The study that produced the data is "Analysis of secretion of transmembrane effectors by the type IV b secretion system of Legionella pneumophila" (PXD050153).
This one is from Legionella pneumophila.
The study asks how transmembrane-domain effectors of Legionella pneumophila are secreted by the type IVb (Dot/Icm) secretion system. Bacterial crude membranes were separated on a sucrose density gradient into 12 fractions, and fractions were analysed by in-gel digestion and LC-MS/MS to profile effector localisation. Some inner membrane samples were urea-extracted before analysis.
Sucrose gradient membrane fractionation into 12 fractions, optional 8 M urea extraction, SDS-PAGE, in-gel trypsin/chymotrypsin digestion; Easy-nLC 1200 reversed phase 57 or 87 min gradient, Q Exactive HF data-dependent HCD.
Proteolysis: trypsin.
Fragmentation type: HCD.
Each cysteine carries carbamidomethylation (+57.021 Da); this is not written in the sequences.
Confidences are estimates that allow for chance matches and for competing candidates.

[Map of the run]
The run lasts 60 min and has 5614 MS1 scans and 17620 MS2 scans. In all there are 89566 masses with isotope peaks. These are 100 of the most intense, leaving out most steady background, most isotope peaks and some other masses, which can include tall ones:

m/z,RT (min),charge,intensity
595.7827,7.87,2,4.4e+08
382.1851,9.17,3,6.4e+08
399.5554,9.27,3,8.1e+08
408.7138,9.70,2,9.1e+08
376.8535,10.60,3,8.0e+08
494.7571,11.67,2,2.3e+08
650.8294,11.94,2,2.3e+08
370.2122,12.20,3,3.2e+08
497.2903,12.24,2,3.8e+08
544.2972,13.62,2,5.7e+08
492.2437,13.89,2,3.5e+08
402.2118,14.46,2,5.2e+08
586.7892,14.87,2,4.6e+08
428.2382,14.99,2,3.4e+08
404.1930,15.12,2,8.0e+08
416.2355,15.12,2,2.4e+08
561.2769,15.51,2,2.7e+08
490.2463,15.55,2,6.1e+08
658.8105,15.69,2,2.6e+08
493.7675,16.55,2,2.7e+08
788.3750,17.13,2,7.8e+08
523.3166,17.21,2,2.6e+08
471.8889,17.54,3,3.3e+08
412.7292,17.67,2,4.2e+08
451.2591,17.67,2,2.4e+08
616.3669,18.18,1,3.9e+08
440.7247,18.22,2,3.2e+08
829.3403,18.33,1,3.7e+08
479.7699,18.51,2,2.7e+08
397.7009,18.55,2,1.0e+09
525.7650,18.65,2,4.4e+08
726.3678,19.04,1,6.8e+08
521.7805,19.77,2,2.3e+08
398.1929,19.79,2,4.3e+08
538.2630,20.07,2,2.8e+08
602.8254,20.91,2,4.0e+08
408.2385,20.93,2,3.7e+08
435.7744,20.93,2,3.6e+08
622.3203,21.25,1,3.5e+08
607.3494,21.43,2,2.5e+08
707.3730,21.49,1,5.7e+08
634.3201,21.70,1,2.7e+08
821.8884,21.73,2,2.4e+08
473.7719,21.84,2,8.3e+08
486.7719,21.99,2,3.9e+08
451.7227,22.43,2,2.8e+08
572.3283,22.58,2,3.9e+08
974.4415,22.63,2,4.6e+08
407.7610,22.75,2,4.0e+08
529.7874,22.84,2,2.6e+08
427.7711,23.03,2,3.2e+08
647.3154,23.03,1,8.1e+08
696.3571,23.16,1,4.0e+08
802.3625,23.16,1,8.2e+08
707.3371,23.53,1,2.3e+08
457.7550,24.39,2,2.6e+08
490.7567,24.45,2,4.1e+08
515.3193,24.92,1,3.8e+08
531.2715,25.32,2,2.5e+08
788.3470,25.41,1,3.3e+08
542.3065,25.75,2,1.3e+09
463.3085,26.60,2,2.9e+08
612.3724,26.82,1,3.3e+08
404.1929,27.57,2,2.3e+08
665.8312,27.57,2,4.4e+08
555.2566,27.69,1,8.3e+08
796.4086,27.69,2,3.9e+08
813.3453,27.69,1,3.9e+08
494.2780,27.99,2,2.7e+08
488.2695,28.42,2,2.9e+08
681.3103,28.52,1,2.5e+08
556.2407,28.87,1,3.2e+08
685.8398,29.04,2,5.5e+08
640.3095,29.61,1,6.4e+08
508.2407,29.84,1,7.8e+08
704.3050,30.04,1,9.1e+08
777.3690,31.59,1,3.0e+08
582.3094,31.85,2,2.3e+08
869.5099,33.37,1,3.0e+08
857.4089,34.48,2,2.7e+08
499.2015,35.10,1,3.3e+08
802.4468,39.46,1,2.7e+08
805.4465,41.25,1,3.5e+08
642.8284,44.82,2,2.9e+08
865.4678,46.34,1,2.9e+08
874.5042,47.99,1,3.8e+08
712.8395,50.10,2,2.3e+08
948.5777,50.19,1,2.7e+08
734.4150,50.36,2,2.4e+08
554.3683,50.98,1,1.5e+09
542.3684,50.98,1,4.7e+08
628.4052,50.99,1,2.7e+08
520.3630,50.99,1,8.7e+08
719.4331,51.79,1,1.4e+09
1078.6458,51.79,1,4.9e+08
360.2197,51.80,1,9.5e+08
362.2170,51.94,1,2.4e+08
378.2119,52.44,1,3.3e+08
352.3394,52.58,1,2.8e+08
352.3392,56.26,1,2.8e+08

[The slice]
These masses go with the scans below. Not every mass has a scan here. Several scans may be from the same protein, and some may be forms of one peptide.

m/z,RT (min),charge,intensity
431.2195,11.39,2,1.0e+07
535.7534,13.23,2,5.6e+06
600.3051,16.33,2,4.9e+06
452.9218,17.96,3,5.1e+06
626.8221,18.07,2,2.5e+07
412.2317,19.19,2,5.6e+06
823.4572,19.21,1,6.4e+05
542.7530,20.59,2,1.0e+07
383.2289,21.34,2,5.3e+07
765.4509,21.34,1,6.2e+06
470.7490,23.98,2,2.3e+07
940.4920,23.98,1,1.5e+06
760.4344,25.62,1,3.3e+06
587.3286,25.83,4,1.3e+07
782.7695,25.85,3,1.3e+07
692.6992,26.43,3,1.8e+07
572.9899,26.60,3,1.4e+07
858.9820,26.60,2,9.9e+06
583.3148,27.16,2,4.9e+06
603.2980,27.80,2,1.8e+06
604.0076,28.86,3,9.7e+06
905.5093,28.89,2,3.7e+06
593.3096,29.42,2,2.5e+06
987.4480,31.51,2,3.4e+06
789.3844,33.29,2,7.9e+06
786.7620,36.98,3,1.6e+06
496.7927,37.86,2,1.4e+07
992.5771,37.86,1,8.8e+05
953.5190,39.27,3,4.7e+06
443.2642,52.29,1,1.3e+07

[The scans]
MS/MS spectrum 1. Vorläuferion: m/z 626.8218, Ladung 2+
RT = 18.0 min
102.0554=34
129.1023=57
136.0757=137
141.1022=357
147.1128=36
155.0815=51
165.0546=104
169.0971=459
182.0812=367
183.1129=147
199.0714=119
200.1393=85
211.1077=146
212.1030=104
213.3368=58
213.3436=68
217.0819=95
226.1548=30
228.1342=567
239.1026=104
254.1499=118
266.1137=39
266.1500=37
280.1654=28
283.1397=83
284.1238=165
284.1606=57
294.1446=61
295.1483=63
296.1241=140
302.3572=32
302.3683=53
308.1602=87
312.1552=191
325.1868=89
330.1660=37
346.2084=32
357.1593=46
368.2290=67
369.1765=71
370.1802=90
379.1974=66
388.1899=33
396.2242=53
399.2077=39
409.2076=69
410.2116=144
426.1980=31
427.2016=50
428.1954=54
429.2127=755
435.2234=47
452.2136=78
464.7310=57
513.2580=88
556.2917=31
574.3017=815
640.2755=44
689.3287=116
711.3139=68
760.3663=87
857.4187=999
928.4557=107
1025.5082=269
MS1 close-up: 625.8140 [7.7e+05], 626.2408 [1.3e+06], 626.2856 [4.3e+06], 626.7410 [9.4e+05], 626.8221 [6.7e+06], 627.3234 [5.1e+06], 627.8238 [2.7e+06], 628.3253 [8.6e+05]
First choice: LNPAPADPMQAK
Estimated confidence: 0.99
Protein: Membrane protein insertase YidC (yidC, Q5ZR81)
Marked peaks: y1-18 (129.1023), internal PA-28 (141.1022), y1 (147.1128), internal PA (169.0971), a2 (200.1393), b2-17 (211.1077), internal NP (212.1030), b2 (228.1342), internal PAP (266.1500), internal NPA (283.1397), internal PAD (284.1238), b3-17 (308.1602), b3 (325.1868), y3 (346.2084), internal PMQ (357.1593), a4 (368.2290), b4-17 (379.1974), b4 (396.2242), internal PMQA (428.1954), y8^2 (429.2127), internal PAPAD (452.2136), y9^2 (464.7310), y10^2 (513.2580), y5 (574.3017), internal PADPMQ (640.2755), y6 (689.3287), y7 (760.3663), y8 (857.4187), y9 (928.4557), y10 (1025.5082)

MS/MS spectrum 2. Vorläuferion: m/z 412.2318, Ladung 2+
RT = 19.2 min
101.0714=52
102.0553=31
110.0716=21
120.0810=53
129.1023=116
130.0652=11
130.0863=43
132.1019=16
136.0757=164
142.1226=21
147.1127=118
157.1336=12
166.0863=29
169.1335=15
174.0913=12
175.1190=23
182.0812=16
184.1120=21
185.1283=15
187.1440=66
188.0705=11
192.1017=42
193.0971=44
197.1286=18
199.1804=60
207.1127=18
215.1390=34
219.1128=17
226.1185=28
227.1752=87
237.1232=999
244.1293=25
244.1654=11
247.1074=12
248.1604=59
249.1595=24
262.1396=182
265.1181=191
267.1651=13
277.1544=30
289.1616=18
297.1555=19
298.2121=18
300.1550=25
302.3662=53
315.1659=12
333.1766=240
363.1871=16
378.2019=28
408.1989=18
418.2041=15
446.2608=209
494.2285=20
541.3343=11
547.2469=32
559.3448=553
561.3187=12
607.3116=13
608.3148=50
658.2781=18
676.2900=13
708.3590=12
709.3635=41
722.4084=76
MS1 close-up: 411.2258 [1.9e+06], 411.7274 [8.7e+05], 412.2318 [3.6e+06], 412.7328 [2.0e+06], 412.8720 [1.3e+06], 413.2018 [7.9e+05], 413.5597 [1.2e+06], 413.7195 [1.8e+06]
First choice: TYLLADK
Estimated confidence: 0.99
Protein: DoxX family protein (JBJ86_09070, A0A131N572)
Marked peaks: y1-18 (129.1023), y1-17 (130.0863), imm Y (136.0757), y1 (147.1127), internal LA-28 (157.1336), internal LA (185.1283), internal LL-28 (199.1804), internal LL (227.1752), a2 (237.1232), y2-18 (244.1293), b2-18 (247.1074), internal YL-28 (249.1595), y2 (262.1396), b2 (265.1181), internal YL (277.1544), internal LLA (298.2121), internal LAD (300.1550), y3-18 (315.1659), y3 (333.1766), b3 (378.2019), y4 (446.2608), y5-18 (541.3343), y5 (559.3448), y6 (722.4084)

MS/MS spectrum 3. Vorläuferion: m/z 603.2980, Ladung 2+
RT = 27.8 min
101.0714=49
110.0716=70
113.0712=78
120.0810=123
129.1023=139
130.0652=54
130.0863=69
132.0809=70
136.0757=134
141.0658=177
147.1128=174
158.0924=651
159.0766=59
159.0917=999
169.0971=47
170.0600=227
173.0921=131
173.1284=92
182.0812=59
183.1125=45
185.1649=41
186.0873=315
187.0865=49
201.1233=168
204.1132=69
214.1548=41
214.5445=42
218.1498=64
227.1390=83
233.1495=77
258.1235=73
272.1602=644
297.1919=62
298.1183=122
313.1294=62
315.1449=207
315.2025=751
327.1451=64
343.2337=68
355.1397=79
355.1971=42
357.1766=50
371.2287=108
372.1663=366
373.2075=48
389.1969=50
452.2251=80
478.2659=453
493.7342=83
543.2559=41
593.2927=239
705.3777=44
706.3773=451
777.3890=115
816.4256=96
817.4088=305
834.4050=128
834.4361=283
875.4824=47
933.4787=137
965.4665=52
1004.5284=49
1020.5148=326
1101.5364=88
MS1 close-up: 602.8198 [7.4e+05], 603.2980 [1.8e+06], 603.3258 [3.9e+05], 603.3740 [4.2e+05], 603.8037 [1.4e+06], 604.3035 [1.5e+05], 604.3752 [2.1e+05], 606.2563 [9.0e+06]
First choice: NAWQIDYPAK
Estimated confidence: 0.90
Protein: Membrane protein insertase YidC (yidC, Q5ZR81)
Marked peaks: imm Q (101.0714), y1-18 (129.1023), y1-17 (130.0863), imm Y (136.0757), y1 (147.1128), a2 (158.0924), imm W (159.0917), internal PA (169.0971), b2 (186.0873), y2-17 (201.1233), y2 (218.1498), internal AW (258.1235), y3-18 (297.1919), internal WQ (315.1449), y3 (315.2025), b3-17 (355.1397), internal QID (357.1766), b3 (372.1663), y4 (478.2659), internal WQID (543.2559), y5 (593.2927), y6 (706.3773), y7-18 (816.4256), y7-17 (817.4088), y7 (834.4361), y8 (1020.5148)

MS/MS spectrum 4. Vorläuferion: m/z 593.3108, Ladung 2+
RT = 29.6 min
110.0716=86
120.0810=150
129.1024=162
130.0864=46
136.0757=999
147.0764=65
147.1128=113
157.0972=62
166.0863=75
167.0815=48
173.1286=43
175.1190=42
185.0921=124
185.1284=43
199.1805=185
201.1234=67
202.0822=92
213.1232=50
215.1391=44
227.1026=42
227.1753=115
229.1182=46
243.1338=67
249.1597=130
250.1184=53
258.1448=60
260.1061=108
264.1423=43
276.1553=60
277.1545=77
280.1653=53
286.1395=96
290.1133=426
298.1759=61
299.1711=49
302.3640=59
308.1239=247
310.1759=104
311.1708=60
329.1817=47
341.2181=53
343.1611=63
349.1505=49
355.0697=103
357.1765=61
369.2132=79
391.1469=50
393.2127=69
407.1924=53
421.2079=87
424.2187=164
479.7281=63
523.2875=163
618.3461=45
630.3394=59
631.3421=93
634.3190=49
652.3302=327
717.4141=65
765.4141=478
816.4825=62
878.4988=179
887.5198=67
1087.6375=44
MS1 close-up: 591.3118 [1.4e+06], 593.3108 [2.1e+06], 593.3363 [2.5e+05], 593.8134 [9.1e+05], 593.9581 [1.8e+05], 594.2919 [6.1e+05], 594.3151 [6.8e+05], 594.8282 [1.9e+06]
First choice: GSYLIEVNYK
Estimated confidence: 0.99
Protein: Membrane protein insertase YidC (yidC, Q5ZR81)
Marked peaks: y1-18 (129.1024), y1-17 (130.0864), imm Y (136.0757), y1 (147.1128), internal LI-28 (199.1805), internal EV-28 (201.1234), internal IE-28 (215.1391), internal LI (227.1753), internal EV (229.1182), internal IE (243.1338), internal YL-28 (249.1597), internal YL (277.1545), b3-18 (290.1133), b3 (308.1239), y2 (310.1759), internal EVN (343.1611), a4 (393.2127), y3-17 (407.1924), b4 (421.2079), y3 (424.2187), y4 (523.2875), y5-18 (634.3190), y5 (652.3302), y6 (765.4141), y7 (878.4988)

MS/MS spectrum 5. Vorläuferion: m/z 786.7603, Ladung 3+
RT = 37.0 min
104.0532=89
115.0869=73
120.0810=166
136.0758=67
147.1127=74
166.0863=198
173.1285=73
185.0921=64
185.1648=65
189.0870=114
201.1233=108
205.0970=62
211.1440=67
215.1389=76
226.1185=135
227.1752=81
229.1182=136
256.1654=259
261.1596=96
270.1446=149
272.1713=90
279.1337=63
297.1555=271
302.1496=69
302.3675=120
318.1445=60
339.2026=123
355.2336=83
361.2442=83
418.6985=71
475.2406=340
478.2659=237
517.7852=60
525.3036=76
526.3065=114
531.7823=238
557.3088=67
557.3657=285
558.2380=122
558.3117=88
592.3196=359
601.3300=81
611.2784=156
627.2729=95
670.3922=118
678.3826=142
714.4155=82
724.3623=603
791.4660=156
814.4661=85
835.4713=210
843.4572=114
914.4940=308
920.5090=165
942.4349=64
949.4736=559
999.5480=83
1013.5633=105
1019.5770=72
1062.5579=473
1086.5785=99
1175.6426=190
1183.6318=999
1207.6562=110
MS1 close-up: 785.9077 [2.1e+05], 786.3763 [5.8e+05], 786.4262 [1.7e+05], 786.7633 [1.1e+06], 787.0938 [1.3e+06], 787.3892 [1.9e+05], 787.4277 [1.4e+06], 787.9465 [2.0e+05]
First choice: TSDGHLLPQIIPSNAEQPVTLK
Estimated confidence: 0.99
Protein: Membrane protein insertase YidC (yidC, Q5ZR81)
Marked peaks: y1 (147.1127), internal VT-28 (173.1285), internal PS (185.0921), b2 (189.0870), internal VT (201.1233), internal LP (211.1440), internal TL (215.1389), internal PQ (226.1185), internal LL (227.1752), internal LPQ (339.2026), internal QII (355.2336), y3 (361.2442), b9^2 (475.2406), b10^2 (531.7823), y5 (557.3657), y11^2 (592.3196), b6 (611.2784), internal PSNAEQ (627.2729), b7 (724.3623), y7 (814.4661), b9 (949.4736), y9 (999.5480), y19-17^2 (1019.5770), b10 (1062.5579), y10 (1086.5785), b11 (1175.6426), y11 (1183.6318)

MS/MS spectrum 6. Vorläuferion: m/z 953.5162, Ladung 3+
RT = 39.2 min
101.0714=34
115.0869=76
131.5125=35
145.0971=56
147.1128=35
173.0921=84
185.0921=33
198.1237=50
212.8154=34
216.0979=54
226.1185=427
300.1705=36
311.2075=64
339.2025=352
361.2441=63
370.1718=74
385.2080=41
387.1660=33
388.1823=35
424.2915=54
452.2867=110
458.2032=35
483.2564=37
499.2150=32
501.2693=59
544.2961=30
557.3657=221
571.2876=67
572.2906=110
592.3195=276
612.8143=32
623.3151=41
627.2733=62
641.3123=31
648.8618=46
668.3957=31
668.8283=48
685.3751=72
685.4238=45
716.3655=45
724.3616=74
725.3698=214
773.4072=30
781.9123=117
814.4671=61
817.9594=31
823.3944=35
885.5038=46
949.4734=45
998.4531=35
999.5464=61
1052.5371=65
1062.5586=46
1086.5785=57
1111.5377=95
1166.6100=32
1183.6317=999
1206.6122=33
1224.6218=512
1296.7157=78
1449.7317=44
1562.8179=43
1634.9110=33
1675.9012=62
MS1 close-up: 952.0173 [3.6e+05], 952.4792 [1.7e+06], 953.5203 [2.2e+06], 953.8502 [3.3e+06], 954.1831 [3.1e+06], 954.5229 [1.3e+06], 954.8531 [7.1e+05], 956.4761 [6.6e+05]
Relative to scan 5, the neutral mass is about 500.27 Da heavier. The peaks in common include that scan's y1, y3, y5, y7, y9, y10, y11 and y11^2. Shifted by that mass, divided by the ion's charge: scan 5's b6 to 1111.5377 (b11 here), b7 to 1224.6218 (b12 here), b9 to 1449.7317 (b14 here), b9^2 to 725.3698 (b14^2 here), b10 to 1562.8179 (b15 here).
First choice: TASQLTSDGHLLPQIIPSNAEQPVTLK
Estimated confidence: 0.99
Protein: Membrane protein insertase YidC (yidC, Q5ZR81)
Marked peaks: imm Q (101.0714), a2 (145.0971), y1 (147.1128), b2 (173.0921), internal PS (185.0921), internal PQ-28 (198.1237), internal SQ (216.0979), internal PQ (226.1185), internal LPQ (339.2025), y3 (361.2441), b4-18 (370.1718), b4 (388.1823), internal LLPQ (452.2867), b5-18 (483.2564), internal PSNAE (499.2150), b5 (501.2693), y5 (557.3657), y11^2 (592.3195), b12^2 (612.8143), internal PSNAEQ (627.2733), y12^2 (648.8618), y6-17 (668.3957), y6 (685.4238), b14-18^2 (716.3655), b14^2 (725.3698), b15^2 (781.9123), y7 (814.4671), y15^2 (817.9594), y8 (885.5038), b10 (998.4531), y9 (999.5464), y10 (1086.5785), b11 (1111.5377), y11-17 (1166.6100), y11 (1183.6317), b12-18 (1206.6122), b12 (1224.6218), y12 (1296.7157), b14 (1449.7317), b15 (1562.8179), y15 (1634.9110), b16 (1675.9012)

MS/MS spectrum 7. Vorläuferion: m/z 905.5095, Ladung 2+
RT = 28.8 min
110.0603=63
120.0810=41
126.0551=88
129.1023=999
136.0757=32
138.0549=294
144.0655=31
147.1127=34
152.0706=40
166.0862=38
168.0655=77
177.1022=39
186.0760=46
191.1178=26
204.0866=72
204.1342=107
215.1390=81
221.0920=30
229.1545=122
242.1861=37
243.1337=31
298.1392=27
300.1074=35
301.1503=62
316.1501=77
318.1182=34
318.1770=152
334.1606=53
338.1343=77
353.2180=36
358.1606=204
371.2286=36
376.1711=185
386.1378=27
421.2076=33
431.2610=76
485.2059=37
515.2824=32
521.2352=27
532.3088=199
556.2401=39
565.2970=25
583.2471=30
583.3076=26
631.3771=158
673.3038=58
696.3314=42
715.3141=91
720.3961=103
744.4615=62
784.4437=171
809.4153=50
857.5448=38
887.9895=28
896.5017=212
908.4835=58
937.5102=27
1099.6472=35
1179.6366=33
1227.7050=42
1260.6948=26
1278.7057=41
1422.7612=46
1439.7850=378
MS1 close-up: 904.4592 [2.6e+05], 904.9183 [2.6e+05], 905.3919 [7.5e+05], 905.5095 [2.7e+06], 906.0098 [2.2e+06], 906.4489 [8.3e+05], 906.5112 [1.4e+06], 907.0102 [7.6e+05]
First choice: ELKPDQNQLIVTLNGK
Estimated confidence: 0.99
Protein: Membrane protein insertase YidC (yidC, Q5ZR81)
Marked peaks: y1-18 (129.1023), y1 (147.1127), y2 (204.1342), a2 (215.1390), internal LK (242.1861), b2 (243.1337), y3-17 (301.1503), y3 (318.1770), b3-18 (353.2180), b3 (371.2286), y4 (431.2610), y5-17 (515.2824), y5 (532.3088), b5-18 (565.2970), internal PDQNQ (583.2471), b5 (583.3076), y6 (631.3771), internal PDQNQL (696.3314), y13^2 (720.3961), y7 (744.4615), y14^2 (784.4437), y8 (857.5448), p-18^2 (896.5017), y10 (1099.6472), b10 (1179.6366), y11 (1227.7050), b11-18 (1260.6948), b11 (1278.7057), y13-17 (1422.7612), y13 (1439.7850)

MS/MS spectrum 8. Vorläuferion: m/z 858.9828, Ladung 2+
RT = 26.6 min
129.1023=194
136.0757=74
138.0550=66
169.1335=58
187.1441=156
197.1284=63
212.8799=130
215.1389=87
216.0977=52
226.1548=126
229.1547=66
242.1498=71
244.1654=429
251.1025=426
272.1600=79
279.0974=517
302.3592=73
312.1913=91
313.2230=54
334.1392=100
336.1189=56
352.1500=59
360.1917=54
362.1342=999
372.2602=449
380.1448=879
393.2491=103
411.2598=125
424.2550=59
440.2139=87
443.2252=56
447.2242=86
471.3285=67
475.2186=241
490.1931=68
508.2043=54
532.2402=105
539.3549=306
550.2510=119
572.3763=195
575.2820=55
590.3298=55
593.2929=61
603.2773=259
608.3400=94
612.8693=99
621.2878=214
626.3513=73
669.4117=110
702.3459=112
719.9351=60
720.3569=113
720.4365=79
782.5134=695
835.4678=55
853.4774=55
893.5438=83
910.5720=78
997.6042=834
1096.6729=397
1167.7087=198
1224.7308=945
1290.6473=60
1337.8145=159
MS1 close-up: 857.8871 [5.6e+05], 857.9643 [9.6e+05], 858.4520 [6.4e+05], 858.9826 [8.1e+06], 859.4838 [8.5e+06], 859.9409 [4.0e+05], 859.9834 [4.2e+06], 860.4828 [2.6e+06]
First choice: DYTIGAVSQPITVKPK
Estimated confidence: 0.99
Protein: Membrane protein insertase YidC (yidC, Q5ZR81)
Marked peaks: y1-18 (129.1023), imm Y (136.0757), internal TI-28 (187.1441), internal TI-18 (197.1284), internal TI (215.1389), internal SQ (216.0977), y2-18 (226.1548), internal IGA (242.1498), y2 (244.1654), a2 (251.1025), internal TIG (272.1600), b2 (279.0974), internal PIT (312.1913), a3 (352.1500), b3-18 (362.1342), y3 (372.2602), b3 (380.1448), internal PITV (411.2598), y4 (471.3285), b4-18 (475.2186), b5-18 (532.2402), internal PITVK (539.3549), b5 (550.2510), y5 (572.3763), a6 (593.2929), b6-18 (603.2773), y12^2 (612.8693), b6 (621.2878), y13^2 (669.4117), b7-18 (702.3459), y14^2 (719.9351), b7 (720.3569), y14^2 isotope (720.4365), y7 (782.5134), y8-17 (893.5438), y8 (910.5720), y9 (997.6042), y10 (1096.6729), y11 (1167.7087), y12 (1224.7308), y13 (1337.8145)

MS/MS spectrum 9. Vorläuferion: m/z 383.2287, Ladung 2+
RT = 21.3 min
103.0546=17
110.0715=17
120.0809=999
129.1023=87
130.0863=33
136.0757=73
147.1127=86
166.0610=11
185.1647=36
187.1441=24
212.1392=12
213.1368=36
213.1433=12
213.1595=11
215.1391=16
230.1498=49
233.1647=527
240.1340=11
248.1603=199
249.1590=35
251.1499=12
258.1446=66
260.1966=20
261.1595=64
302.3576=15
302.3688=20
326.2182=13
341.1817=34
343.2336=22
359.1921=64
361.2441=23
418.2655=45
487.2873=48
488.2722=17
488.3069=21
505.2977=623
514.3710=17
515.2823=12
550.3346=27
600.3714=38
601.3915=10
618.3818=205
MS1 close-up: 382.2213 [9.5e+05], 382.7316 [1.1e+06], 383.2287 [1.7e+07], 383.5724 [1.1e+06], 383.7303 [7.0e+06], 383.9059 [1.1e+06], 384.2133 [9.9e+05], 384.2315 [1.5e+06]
First choice: FLSGLTK
Estimated confidence: 0.99
Protein: DoxX family protein (JBJ86_09070, A0A131N572)
Marked peaks: imm F (120.0809), y1-18 (129.1023), y1-17 (130.0863), y1 (147.1127), internal LT-28 (187.1441), internal LT (215.1391), y2-18 (230.1498), a2 (233.1647), internal LSG-18 (240.1340), y2 (248.1603), internal LSG (258.1446), b2 (261.1595), y3-18 (343.2336), internal SGLT (359.1921), y3 (361.2441), y4 (418.2655), y5-18 (487.2873), y5-17 (488.2722), y5 (505.2977), y6-18 (600.3714), y6 (618.3818)

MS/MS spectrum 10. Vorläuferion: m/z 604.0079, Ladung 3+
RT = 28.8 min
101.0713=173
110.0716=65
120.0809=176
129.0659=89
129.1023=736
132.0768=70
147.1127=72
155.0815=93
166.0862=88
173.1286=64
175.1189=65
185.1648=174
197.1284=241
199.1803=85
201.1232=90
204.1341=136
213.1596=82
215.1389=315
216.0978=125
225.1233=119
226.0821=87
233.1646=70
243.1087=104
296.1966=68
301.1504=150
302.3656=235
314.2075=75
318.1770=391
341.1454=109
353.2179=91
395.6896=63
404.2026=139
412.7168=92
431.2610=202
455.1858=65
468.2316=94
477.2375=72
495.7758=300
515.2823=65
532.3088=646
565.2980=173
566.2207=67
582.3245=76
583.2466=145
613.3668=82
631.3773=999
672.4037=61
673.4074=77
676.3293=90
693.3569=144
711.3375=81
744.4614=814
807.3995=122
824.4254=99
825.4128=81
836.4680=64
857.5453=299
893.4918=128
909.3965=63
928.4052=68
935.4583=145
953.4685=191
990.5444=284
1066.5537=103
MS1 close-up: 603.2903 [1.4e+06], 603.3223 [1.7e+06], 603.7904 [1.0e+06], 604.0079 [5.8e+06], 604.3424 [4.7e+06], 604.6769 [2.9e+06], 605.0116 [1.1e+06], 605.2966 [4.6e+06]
Same neutral mass as scan 7, in a different charge state and at about the same time. The peaks in common include that scan's y1, y2, y3, y4, y5, y6, y7 and y8.
First choice: ELKPDQNQLIVTLNGK
Estimated confidence: 0.99
Protein: Membrane protein insertase YidC (yidC, Q5ZR81)
Marked peaks: imm Q (101.0713), y1-18 (129.1023), y1 (147.1127), internal VT-28 (173.1286), internal IV-28 (185.1648), internal VT (201.1232), y2 (204.1341), internal IV (213.1596), a2 (215.1389), b2-18 (225.1233), internal QN (243.1087), internal IVT-18 (296.1966), y3-17 (301.1504), internal IVT (314.2075), y3 (318.1770), internal PDQ (341.1454), b3-18 (353.2179), b7-18^2 (404.2026), y4 (431.2610), internal PDQN (455.1858), b8-18^2 (468.2316), b8^2 (477.2375), y5-17 (515.2823), y5 (532.3088), b5-18 (565.2980), internal PDQNQ (583.2466), y6-18 (613.3668), y6 (631.3773), b6-18 (693.3569), y7 (744.4614), b7-18 (807.3995), b7 (825.4128), y8 (857.5453), b8-18 (935.4583), b8 (953.4685), b9 (1066.5537)

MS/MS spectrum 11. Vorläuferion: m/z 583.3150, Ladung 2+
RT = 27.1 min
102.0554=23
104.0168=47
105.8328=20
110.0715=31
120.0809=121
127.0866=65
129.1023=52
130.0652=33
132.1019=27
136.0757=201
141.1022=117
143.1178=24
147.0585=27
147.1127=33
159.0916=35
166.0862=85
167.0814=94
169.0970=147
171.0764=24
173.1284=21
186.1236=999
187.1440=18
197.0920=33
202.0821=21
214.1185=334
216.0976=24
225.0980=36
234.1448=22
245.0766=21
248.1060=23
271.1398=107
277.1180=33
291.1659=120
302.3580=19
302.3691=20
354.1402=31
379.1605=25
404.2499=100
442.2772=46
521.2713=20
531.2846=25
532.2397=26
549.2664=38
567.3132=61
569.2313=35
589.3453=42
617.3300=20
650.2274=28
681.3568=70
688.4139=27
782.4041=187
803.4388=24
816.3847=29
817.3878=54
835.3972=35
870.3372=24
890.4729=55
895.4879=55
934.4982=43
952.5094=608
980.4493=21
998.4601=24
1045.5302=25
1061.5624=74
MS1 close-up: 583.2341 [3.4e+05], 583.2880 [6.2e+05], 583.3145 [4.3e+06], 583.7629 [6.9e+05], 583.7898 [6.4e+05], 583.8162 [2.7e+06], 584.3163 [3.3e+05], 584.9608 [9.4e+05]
First choice: NVGLTNYLGSK
Estimated confidence: 0.99
Protein: Uncharacterized protein (JBJ86_11090, A0A131ML88)
Marked peaks: y1-18 (129.1023), imm Y (136.0757), y1 (147.1127), a2 (186.1236), b2-17 (197.0920), b2 (214.1185), internal TN (216.0976), y2 (234.1448), b3 (271.1398), y3 (291.1659), internal TNY (379.1605), y4 (404.2499), y5 (567.3132), y6 (681.3568), y7 (782.4041), y8 (895.4879), y9-18 (934.4982), y9 (952.5094)

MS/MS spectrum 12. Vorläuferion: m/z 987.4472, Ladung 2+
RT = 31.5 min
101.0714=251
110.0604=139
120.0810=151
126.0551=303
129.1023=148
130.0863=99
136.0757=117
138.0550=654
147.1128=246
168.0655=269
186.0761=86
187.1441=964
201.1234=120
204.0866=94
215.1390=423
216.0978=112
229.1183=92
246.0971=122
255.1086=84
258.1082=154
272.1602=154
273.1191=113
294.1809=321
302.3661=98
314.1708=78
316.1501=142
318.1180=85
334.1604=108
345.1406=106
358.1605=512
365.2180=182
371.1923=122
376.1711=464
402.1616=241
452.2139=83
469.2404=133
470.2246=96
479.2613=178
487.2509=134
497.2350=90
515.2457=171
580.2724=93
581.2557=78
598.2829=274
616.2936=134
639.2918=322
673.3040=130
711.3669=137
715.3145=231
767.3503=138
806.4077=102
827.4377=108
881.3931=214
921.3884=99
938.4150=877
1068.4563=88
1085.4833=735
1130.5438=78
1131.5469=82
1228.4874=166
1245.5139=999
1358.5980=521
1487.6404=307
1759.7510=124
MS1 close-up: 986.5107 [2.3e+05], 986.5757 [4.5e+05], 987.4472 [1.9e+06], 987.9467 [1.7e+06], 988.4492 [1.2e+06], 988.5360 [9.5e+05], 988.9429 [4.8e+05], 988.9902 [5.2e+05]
First choice: TIGSQELCFGNQCNAFK
Estimated confidence: 0.99
Protein: Uncharacterized protein (JBJ86_11090, A0A131ML88)
Marked peaks: imm Q (101.0714), imm F (120.0810), y1-18 (129.1023), y1-17 (130.0863), y1 (147.1128), a2 (187.1441), b2 (215.1390), internal SQ (216.0978), internal GSQ-18 (255.1086), internal QE (258.1082), b3 (272.1602), internal GSQ (273.1191), y2 (294.1809), internal SQE (345.1406), y3 (365.2180), internal QEL (371.1923), internal GSQE (402.1616), b5-18 (469.2404), b5-17 (470.2246), y4 (479.2613), b5 (487.2509), b6-18 (598.2829), b6 (616.2936), y5 (639.2918), b7-18 (711.3669), y6 (767.3503), y7 (881.3931), y8-17 (921.3884), y8 (938.4150), y9-17 (1068.4563), y9 (1085.4833), y10-17 (1228.4874), y10 (1245.5139), y11 (1358.5980), y12 (1487.6404), y15 (1759.7510)

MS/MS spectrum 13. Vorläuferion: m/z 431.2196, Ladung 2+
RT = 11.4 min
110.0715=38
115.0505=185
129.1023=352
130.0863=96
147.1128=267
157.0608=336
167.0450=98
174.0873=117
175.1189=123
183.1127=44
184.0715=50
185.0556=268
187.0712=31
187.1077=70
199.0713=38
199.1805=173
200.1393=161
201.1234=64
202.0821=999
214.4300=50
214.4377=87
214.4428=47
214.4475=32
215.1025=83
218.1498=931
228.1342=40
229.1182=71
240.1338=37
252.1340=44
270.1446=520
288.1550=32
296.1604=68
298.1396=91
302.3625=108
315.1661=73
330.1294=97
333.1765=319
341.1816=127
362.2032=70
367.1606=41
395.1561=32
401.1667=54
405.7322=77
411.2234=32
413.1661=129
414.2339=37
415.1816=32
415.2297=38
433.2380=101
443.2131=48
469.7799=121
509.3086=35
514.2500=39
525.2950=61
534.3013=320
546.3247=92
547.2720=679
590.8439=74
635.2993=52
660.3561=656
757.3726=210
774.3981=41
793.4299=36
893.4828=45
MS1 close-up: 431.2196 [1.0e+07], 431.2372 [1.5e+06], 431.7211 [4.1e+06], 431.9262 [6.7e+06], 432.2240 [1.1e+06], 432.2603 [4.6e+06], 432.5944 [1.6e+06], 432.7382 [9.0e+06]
First choice: SNLDVDAK
Estimated confidence: 0.95
Protein: Membrane protein insertase YidC (yidC, Q5ZR81)
Marked peaks: y1-18 (129.1023), y1-17 (130.0863), y1 (147.1128), a2 (174.0873), b2-18 (184.0715), b2-17 (185.0556), internal DA (187.0712), internal DV-28 (187.1077), y2-18 (200.1393), y2-17 (201.1234), b2 (202.0821), internal DV (215.1025), y2 (218.1498), internal NL (228.1342), internal LD (229.1182), b3-17 (298.1396), b3 (315.1661), internal DVD (330.1294), y3 (333.1765), internal DVDA (401.1667), b4-17 (413.1661), y4-18 (414.2339), internal LDVD (443.2131), y5 (547.2720), y6 (660.3561), y7-17 (757.3726), y7 (774.3981)

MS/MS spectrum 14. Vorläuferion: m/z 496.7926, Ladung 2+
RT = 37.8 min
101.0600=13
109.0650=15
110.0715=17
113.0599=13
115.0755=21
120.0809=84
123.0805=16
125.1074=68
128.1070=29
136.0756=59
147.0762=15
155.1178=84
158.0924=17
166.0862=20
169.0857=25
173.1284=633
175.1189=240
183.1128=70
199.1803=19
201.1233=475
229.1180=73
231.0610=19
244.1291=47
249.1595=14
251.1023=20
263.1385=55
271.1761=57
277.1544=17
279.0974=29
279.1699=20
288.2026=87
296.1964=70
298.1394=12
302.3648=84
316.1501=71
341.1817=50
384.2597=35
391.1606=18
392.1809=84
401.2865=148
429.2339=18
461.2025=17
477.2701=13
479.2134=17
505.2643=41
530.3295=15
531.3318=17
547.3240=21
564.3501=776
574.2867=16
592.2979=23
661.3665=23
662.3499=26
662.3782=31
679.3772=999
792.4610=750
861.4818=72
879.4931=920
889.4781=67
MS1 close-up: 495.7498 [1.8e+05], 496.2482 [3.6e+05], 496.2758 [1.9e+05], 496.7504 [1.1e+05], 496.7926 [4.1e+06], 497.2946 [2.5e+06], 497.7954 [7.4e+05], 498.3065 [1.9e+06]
First choice: LSIDYLIR
Estimated confidence: 0.99
Protein: DoxX family protein (JBJ86_09070, A0A131N572)
Marked peaks: imm Y (136.0756), y1-17 (158.0924), a2 (173.1284), y1 (175.1189), b2-18 (183.1128), b2 (201.1233), internal ID (229.1180), internal YL-28 (249.1595), internal DY-28 (251.1023), y2-17 (271.1761), internal YL (277.1544), internal DY (279.0974), y2 (288.2026), b3-18 (296.1964), internal SID-18 (298.1394), internal SID (316.1501), y3-17 (384.2597), internal IDY (392.1809), y3 (401.2865), b4 (429.2339), internal SIDY (479.2134), internal IDYL (505.2643), y4-17 (547.3240), y4 (564.3501), b5-18 (574.2867), b5 (592.2979), y5-18 (661.3665), y5-17 (662.3499), y5 (679.3772), y6 (792.4610), y7-18 (861.4818), y7 (879.4931)

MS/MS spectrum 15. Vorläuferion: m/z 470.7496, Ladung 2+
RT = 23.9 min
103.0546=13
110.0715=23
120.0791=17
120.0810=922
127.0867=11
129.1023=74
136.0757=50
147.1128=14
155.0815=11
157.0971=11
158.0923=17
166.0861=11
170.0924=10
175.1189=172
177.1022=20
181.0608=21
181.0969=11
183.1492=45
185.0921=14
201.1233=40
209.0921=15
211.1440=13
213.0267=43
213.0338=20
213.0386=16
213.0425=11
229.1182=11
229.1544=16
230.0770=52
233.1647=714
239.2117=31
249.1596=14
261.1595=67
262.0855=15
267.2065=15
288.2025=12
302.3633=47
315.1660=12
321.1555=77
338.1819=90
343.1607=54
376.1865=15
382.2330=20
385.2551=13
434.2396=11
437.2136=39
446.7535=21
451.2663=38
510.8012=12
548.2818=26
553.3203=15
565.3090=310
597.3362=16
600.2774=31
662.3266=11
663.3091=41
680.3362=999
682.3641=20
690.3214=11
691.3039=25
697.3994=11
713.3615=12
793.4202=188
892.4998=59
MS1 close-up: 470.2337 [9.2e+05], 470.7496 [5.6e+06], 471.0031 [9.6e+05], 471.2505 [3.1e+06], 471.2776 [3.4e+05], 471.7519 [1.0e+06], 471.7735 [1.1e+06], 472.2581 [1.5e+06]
First choice: FVENYIR
Estimated confidence: 0.85
Protein: Regulatory protein RecX (recX, P37864)
Marked peaks: imm F (120.0810), imm Y (136.0757), y1-17 (158.0923), y1 (175.1189), y2 (288.2025), internal VEN (343.1607), b3 (376.1865), y3-17 (434.2396), y3 (451.2663), y4-17 (548.2818), y4 (565.3090), y6 (793.4202)

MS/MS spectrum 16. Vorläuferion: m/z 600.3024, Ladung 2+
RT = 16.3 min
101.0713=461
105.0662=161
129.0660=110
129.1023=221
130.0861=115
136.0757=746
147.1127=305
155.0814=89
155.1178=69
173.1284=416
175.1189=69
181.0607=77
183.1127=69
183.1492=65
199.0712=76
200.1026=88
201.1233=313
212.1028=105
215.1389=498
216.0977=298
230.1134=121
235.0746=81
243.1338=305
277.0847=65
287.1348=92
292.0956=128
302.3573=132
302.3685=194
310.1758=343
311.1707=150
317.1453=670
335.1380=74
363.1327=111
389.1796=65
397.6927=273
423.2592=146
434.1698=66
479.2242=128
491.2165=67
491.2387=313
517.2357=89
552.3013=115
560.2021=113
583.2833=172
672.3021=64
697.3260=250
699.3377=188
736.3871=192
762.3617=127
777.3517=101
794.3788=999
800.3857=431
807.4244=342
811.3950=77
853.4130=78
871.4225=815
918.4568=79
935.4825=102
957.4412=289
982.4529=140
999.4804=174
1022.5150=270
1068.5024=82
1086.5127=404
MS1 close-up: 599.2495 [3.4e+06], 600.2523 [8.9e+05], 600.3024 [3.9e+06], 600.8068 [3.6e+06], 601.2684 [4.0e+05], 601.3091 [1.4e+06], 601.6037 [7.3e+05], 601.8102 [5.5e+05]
First choice: ISQATM[Oxidation]ELYK
Estimated confidence: 0.99
Protein: Membrane protein insertase YidC (yidC, Q5ZR81)
Marked peaks: imm Q (101.0713), y1-18 (129.1023), y1-17 (130.0861), imm Y (136.0757), y1 (147.1127), a2 (173.1284), b2-18 (183.1127), internal QA (200.1026), b2 (201.1233), internal EL-28 (215.1389), internal SQ (216.0977), internal EL (243.1338), internal M[Oxidation]E (277.0847), internal SQA (287.1348), y2 (310.1758), b3-18 (311.1707), y3 (423.2592), internal TM[Oxidation]EL (491.2165), y8-18^2 (491.2387), y4 (552.3013), y5 (699.3377), y6-64 (736.3871), b7 (777.3517), y6 (800.3857), y7-64 (807.4244), y7-18 (853.4130), y7 (871.4225), y8-64 (935.4825), y8-17 (982.4529), y8 (999.4804), y9-64 (1022.5150), y9-18 (1068.5024), y9 (1086.5127)

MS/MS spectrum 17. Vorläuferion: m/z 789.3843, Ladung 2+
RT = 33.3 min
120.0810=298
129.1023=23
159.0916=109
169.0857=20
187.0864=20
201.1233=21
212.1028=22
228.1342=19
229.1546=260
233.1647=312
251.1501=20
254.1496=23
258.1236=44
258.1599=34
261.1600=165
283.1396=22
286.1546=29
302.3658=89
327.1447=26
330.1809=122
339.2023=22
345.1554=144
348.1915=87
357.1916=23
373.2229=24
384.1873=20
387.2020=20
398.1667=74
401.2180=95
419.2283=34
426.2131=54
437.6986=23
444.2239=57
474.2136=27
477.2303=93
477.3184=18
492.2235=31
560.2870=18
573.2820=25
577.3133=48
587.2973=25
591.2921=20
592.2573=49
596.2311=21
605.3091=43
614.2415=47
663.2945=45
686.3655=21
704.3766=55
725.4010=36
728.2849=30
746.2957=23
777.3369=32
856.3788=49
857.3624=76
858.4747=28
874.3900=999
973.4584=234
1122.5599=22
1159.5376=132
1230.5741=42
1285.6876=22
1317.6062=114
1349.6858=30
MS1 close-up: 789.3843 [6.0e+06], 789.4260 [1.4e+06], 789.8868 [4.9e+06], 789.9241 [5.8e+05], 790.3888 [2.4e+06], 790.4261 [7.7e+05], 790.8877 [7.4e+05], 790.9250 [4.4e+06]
First choice: FLSAWVPNADSENK
Estimated confidence: 0.99
Protein: Membrane protein insertase YidC (yidC, Q5ZR81)
Marked peaks: imm F (120.0810), y1-18 (129.1023), imm W (159.0916), internal LS (201.1233), internal PN (212.1028), a2 (233.1647), internal AW (258.1236), internal WV-28 (258.1599), b2 (261.1600), internal PNA (283.1396), internal WV (286.1546), internal SAW-18 (327.1447), b3-18 (330.1809), internal SAW (345.1554), b3 (348.1915), internal AWV (357.1916), internal PNAD (398.1667), b4-18 (401.2180), b4 (419.2283), y8^2 (437.6986), internal SAWV (444.2239), y4 (477.2303), a5 (577.3133), b5-18 (587.2973), y5 (592.2573), b5 (605.3091), internal PNADSE (614.2415), y6 (663.2945), b6-18 (686.3655), b6 (704.3766), y7 (777.3369), y8-18 (856.3788), y8-17 (857.3624), y8 (874.3900), y9 (973.4584), y10 (1159.5376), y11 (1230.5741), b12 (1317.6062)

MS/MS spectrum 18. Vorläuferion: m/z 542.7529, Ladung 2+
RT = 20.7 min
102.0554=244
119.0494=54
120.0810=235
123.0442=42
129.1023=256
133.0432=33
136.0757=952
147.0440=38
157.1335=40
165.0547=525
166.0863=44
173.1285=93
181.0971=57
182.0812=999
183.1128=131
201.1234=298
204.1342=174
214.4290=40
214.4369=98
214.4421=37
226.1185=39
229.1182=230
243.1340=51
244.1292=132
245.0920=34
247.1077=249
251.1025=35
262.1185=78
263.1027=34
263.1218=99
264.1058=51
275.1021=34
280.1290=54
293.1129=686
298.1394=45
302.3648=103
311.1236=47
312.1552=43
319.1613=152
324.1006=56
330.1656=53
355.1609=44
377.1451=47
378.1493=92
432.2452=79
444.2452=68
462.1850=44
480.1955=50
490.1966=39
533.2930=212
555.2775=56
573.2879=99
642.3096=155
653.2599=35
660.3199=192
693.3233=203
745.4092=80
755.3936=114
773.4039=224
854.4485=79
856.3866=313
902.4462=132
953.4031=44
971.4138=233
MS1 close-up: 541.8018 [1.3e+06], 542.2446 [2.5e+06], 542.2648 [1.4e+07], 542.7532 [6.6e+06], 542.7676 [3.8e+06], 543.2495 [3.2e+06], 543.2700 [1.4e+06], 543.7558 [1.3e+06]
First choice: LDYCTLDGK
Estimated confidence: 0.99
Protein: Uncharacterized protein (JBJ86_11090, A0A131ML88)
Marked peaks: y1-18 (129.1023), imm C(cam) (133.0432), imm Y (136.0757), a2 (201.1234), y2 (204.1342), b2 (229.1182), internal TLD-18 (312.1552), y3 (319.1613), internal TLD (330.1656), y4 (432.2452), internal CTLD (490.1966), y5 (533.2930), b5 (653.2599), y6 (693.3233), y7 (856.3866), y8-18 (953.4031), y8 (971.4138)

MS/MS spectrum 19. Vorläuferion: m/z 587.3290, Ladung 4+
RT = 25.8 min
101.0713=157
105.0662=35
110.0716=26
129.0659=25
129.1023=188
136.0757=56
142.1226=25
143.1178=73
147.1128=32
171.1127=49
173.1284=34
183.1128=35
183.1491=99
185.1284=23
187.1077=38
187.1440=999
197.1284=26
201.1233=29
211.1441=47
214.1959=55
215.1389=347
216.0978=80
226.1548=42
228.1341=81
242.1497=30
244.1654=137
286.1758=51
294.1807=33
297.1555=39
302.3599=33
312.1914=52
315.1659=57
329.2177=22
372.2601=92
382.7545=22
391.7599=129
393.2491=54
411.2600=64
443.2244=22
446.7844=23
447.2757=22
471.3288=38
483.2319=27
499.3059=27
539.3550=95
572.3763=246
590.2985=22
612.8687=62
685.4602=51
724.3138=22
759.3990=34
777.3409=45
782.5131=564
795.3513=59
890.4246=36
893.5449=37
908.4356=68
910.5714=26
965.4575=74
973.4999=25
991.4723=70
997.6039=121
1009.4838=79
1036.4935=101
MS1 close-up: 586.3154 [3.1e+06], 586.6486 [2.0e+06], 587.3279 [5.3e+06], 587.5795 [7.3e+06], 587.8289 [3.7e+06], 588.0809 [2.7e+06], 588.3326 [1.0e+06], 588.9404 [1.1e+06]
Against scan 8, the neutral mass is about 629.34 Da heavier. Shared peaks include that scan's y2, y3, y4, y5, y7, y8, y9 and y12^2. Moved by the same mass: scan 8's b2 to 908.4356 (b8 here), b3 to 1009.4838 (b9 here).
First choice: TLATDKDYTIGAVSQPITVKPK
Estimated confidence: 0.99
Protein: Membrane protein insertase YidC (yidC, Q5ZR81)
Marked peaks: imm Q (101.0713), internal GA (129.0659), y1-18 (129.1023), imm Y (136.0757), internal IG-28 (143.1178), y1 (147.1128), internal IG (171.1127), internal TV-28 (173.1284), internal TV-18 (183.1128), internal PI-28 (183.1491), internal LA (185.1284), internal VS (187.1077), a2 (187.1440), b2-18 (197.1284), internal TV (201.1233), internal PI (211.1441), b2 (215.1389), internal SQ (216.0978), y2-18 (226.1548), internal GAV (228.1341), internal IGA (242.1497), y2 (244.1654), b3 (286.1758), internal PIT-18 (294.1807), internal VSQ-18 (297.1555), internal PIT (312.1914), internal VSQ (315.1659), internal TVK (329.2177), y3 (372.2601), y7-18^2 (382.7545), y7^2 (391.7599), internal PITV (411.2600), y8-18^2 (446.7844), y8-17^2 (447.2757), y4 (471.3288), y9^2 (499.3059), internal PITVK (539.3550), y5 (572.3763), b11^2 (590.2985), y12^2 (612.8687), y6 (685.4602), y7 (782.5131), b8-18 (890.4246), y8-17 (893.5449), b8 (908.4356), y8 (910.5714), b9-18 (991.4723), y9 (997.6039), b9 (1009.4838)

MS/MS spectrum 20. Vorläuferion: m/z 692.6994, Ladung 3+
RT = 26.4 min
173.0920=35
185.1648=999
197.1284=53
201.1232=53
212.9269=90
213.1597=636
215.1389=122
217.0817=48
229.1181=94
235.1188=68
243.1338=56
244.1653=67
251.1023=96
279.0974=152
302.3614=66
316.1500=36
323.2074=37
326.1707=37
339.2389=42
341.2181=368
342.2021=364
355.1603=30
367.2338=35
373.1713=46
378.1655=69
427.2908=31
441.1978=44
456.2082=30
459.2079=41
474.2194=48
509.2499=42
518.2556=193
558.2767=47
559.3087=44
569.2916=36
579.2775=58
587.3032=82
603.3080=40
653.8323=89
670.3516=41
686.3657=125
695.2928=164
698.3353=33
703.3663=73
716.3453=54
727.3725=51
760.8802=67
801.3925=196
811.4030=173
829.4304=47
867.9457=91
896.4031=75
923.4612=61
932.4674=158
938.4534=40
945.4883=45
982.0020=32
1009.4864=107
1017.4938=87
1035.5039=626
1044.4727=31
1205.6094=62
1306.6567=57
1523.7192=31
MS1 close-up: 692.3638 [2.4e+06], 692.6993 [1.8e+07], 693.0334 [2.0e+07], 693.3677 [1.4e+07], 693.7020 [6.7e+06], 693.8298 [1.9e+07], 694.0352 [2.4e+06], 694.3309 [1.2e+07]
First choice: unknown

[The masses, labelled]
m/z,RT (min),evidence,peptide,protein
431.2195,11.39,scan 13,SNLDVDAK,yidC
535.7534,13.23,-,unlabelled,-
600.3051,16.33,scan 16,ISQATM[Oxidation]ELYK,yidC
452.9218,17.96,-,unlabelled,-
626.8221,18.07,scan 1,LNPAPADPMQAK,yidC
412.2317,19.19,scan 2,TYLLADK,DoxX family protein (A0A131N572)
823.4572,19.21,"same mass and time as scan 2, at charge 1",TYLLADK,DoxX family protein (A0A131N572)
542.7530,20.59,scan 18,LDYCTLDGK,Uncharacterized protein (A0A131ML88)
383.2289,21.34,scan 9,FLSGLTK,DoxX family protein (A0A131N572)
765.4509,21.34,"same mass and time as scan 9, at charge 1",FLSGLTK,DoxX family protein (A0A131N572)
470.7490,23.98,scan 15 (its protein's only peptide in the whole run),FVENYIR,recX (rests on one peptide)
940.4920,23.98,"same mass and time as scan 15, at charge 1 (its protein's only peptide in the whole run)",FVENYIR,recX (rests on one peptide)
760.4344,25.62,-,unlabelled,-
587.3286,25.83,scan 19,TLATDKDYTIGAVSQPITVKPK,yidC
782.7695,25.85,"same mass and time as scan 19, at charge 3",TLATDKDYTIGAVSQPITVKPK,yidC
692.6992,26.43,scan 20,unlabelled,-
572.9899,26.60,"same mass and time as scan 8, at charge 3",DYTIGAVSQPITVKPK,yidC
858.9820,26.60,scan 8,DYTIGAVSQPITVKPK,yidC
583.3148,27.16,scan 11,NVGLTNYLGSK,Uncharacterized protein (A0A131ML88)
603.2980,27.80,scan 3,NAWQIDYPAK,yidC
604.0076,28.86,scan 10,ELKPDQNQLIVTLNGK,yidC
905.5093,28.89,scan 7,ELKPDQNQLIVTLNGK,yidC
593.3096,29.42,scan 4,GSYLIEVNYK,yidC
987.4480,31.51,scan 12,TIGSQELCFGNQCNAFK,Uncharacterized protein (A0A131ML88)
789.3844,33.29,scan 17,FLSAWVPNADSENK,yidC
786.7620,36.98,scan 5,TSDGHLLPQIIPSNAEQPVTLK,yidC
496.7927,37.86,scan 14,LSIDYLIR,DoxX family protein (A0A131N572)
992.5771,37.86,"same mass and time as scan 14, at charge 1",LSIDYLIR,DoxX family protein (A0A131N572)
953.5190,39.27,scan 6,TASQLTSDGHLLPQIIPSNAEQPVTLK,yidC
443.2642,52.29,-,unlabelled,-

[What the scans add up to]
- Scans 1, 3, 4, 5, 6, 7, 8, 10, 13, 16, 17 and 19: 11 peptides of Membrane protein insertase YidC (yidC, Q5ZR81). These scans cover residues 21-30, 37-63, 152-167, 183-192, 251-258, 269-282, 285-306, 412-421 and 489-500 of its 556 residues.
- Scans 2, 9 and 14: 3 peptides of DoxX family protein (JBJ86_09070, A0A131N572). These scans cover residues 8-14, 36-42 and 139-146 of its 154 residues.
- Scans 11, 12 and 18: 3 peptides of Uncharacterized protein (JBJ86_11090, A0A131ML88). These scans cover residues 44-52, 79-89 and 175-191 of its 197 residues.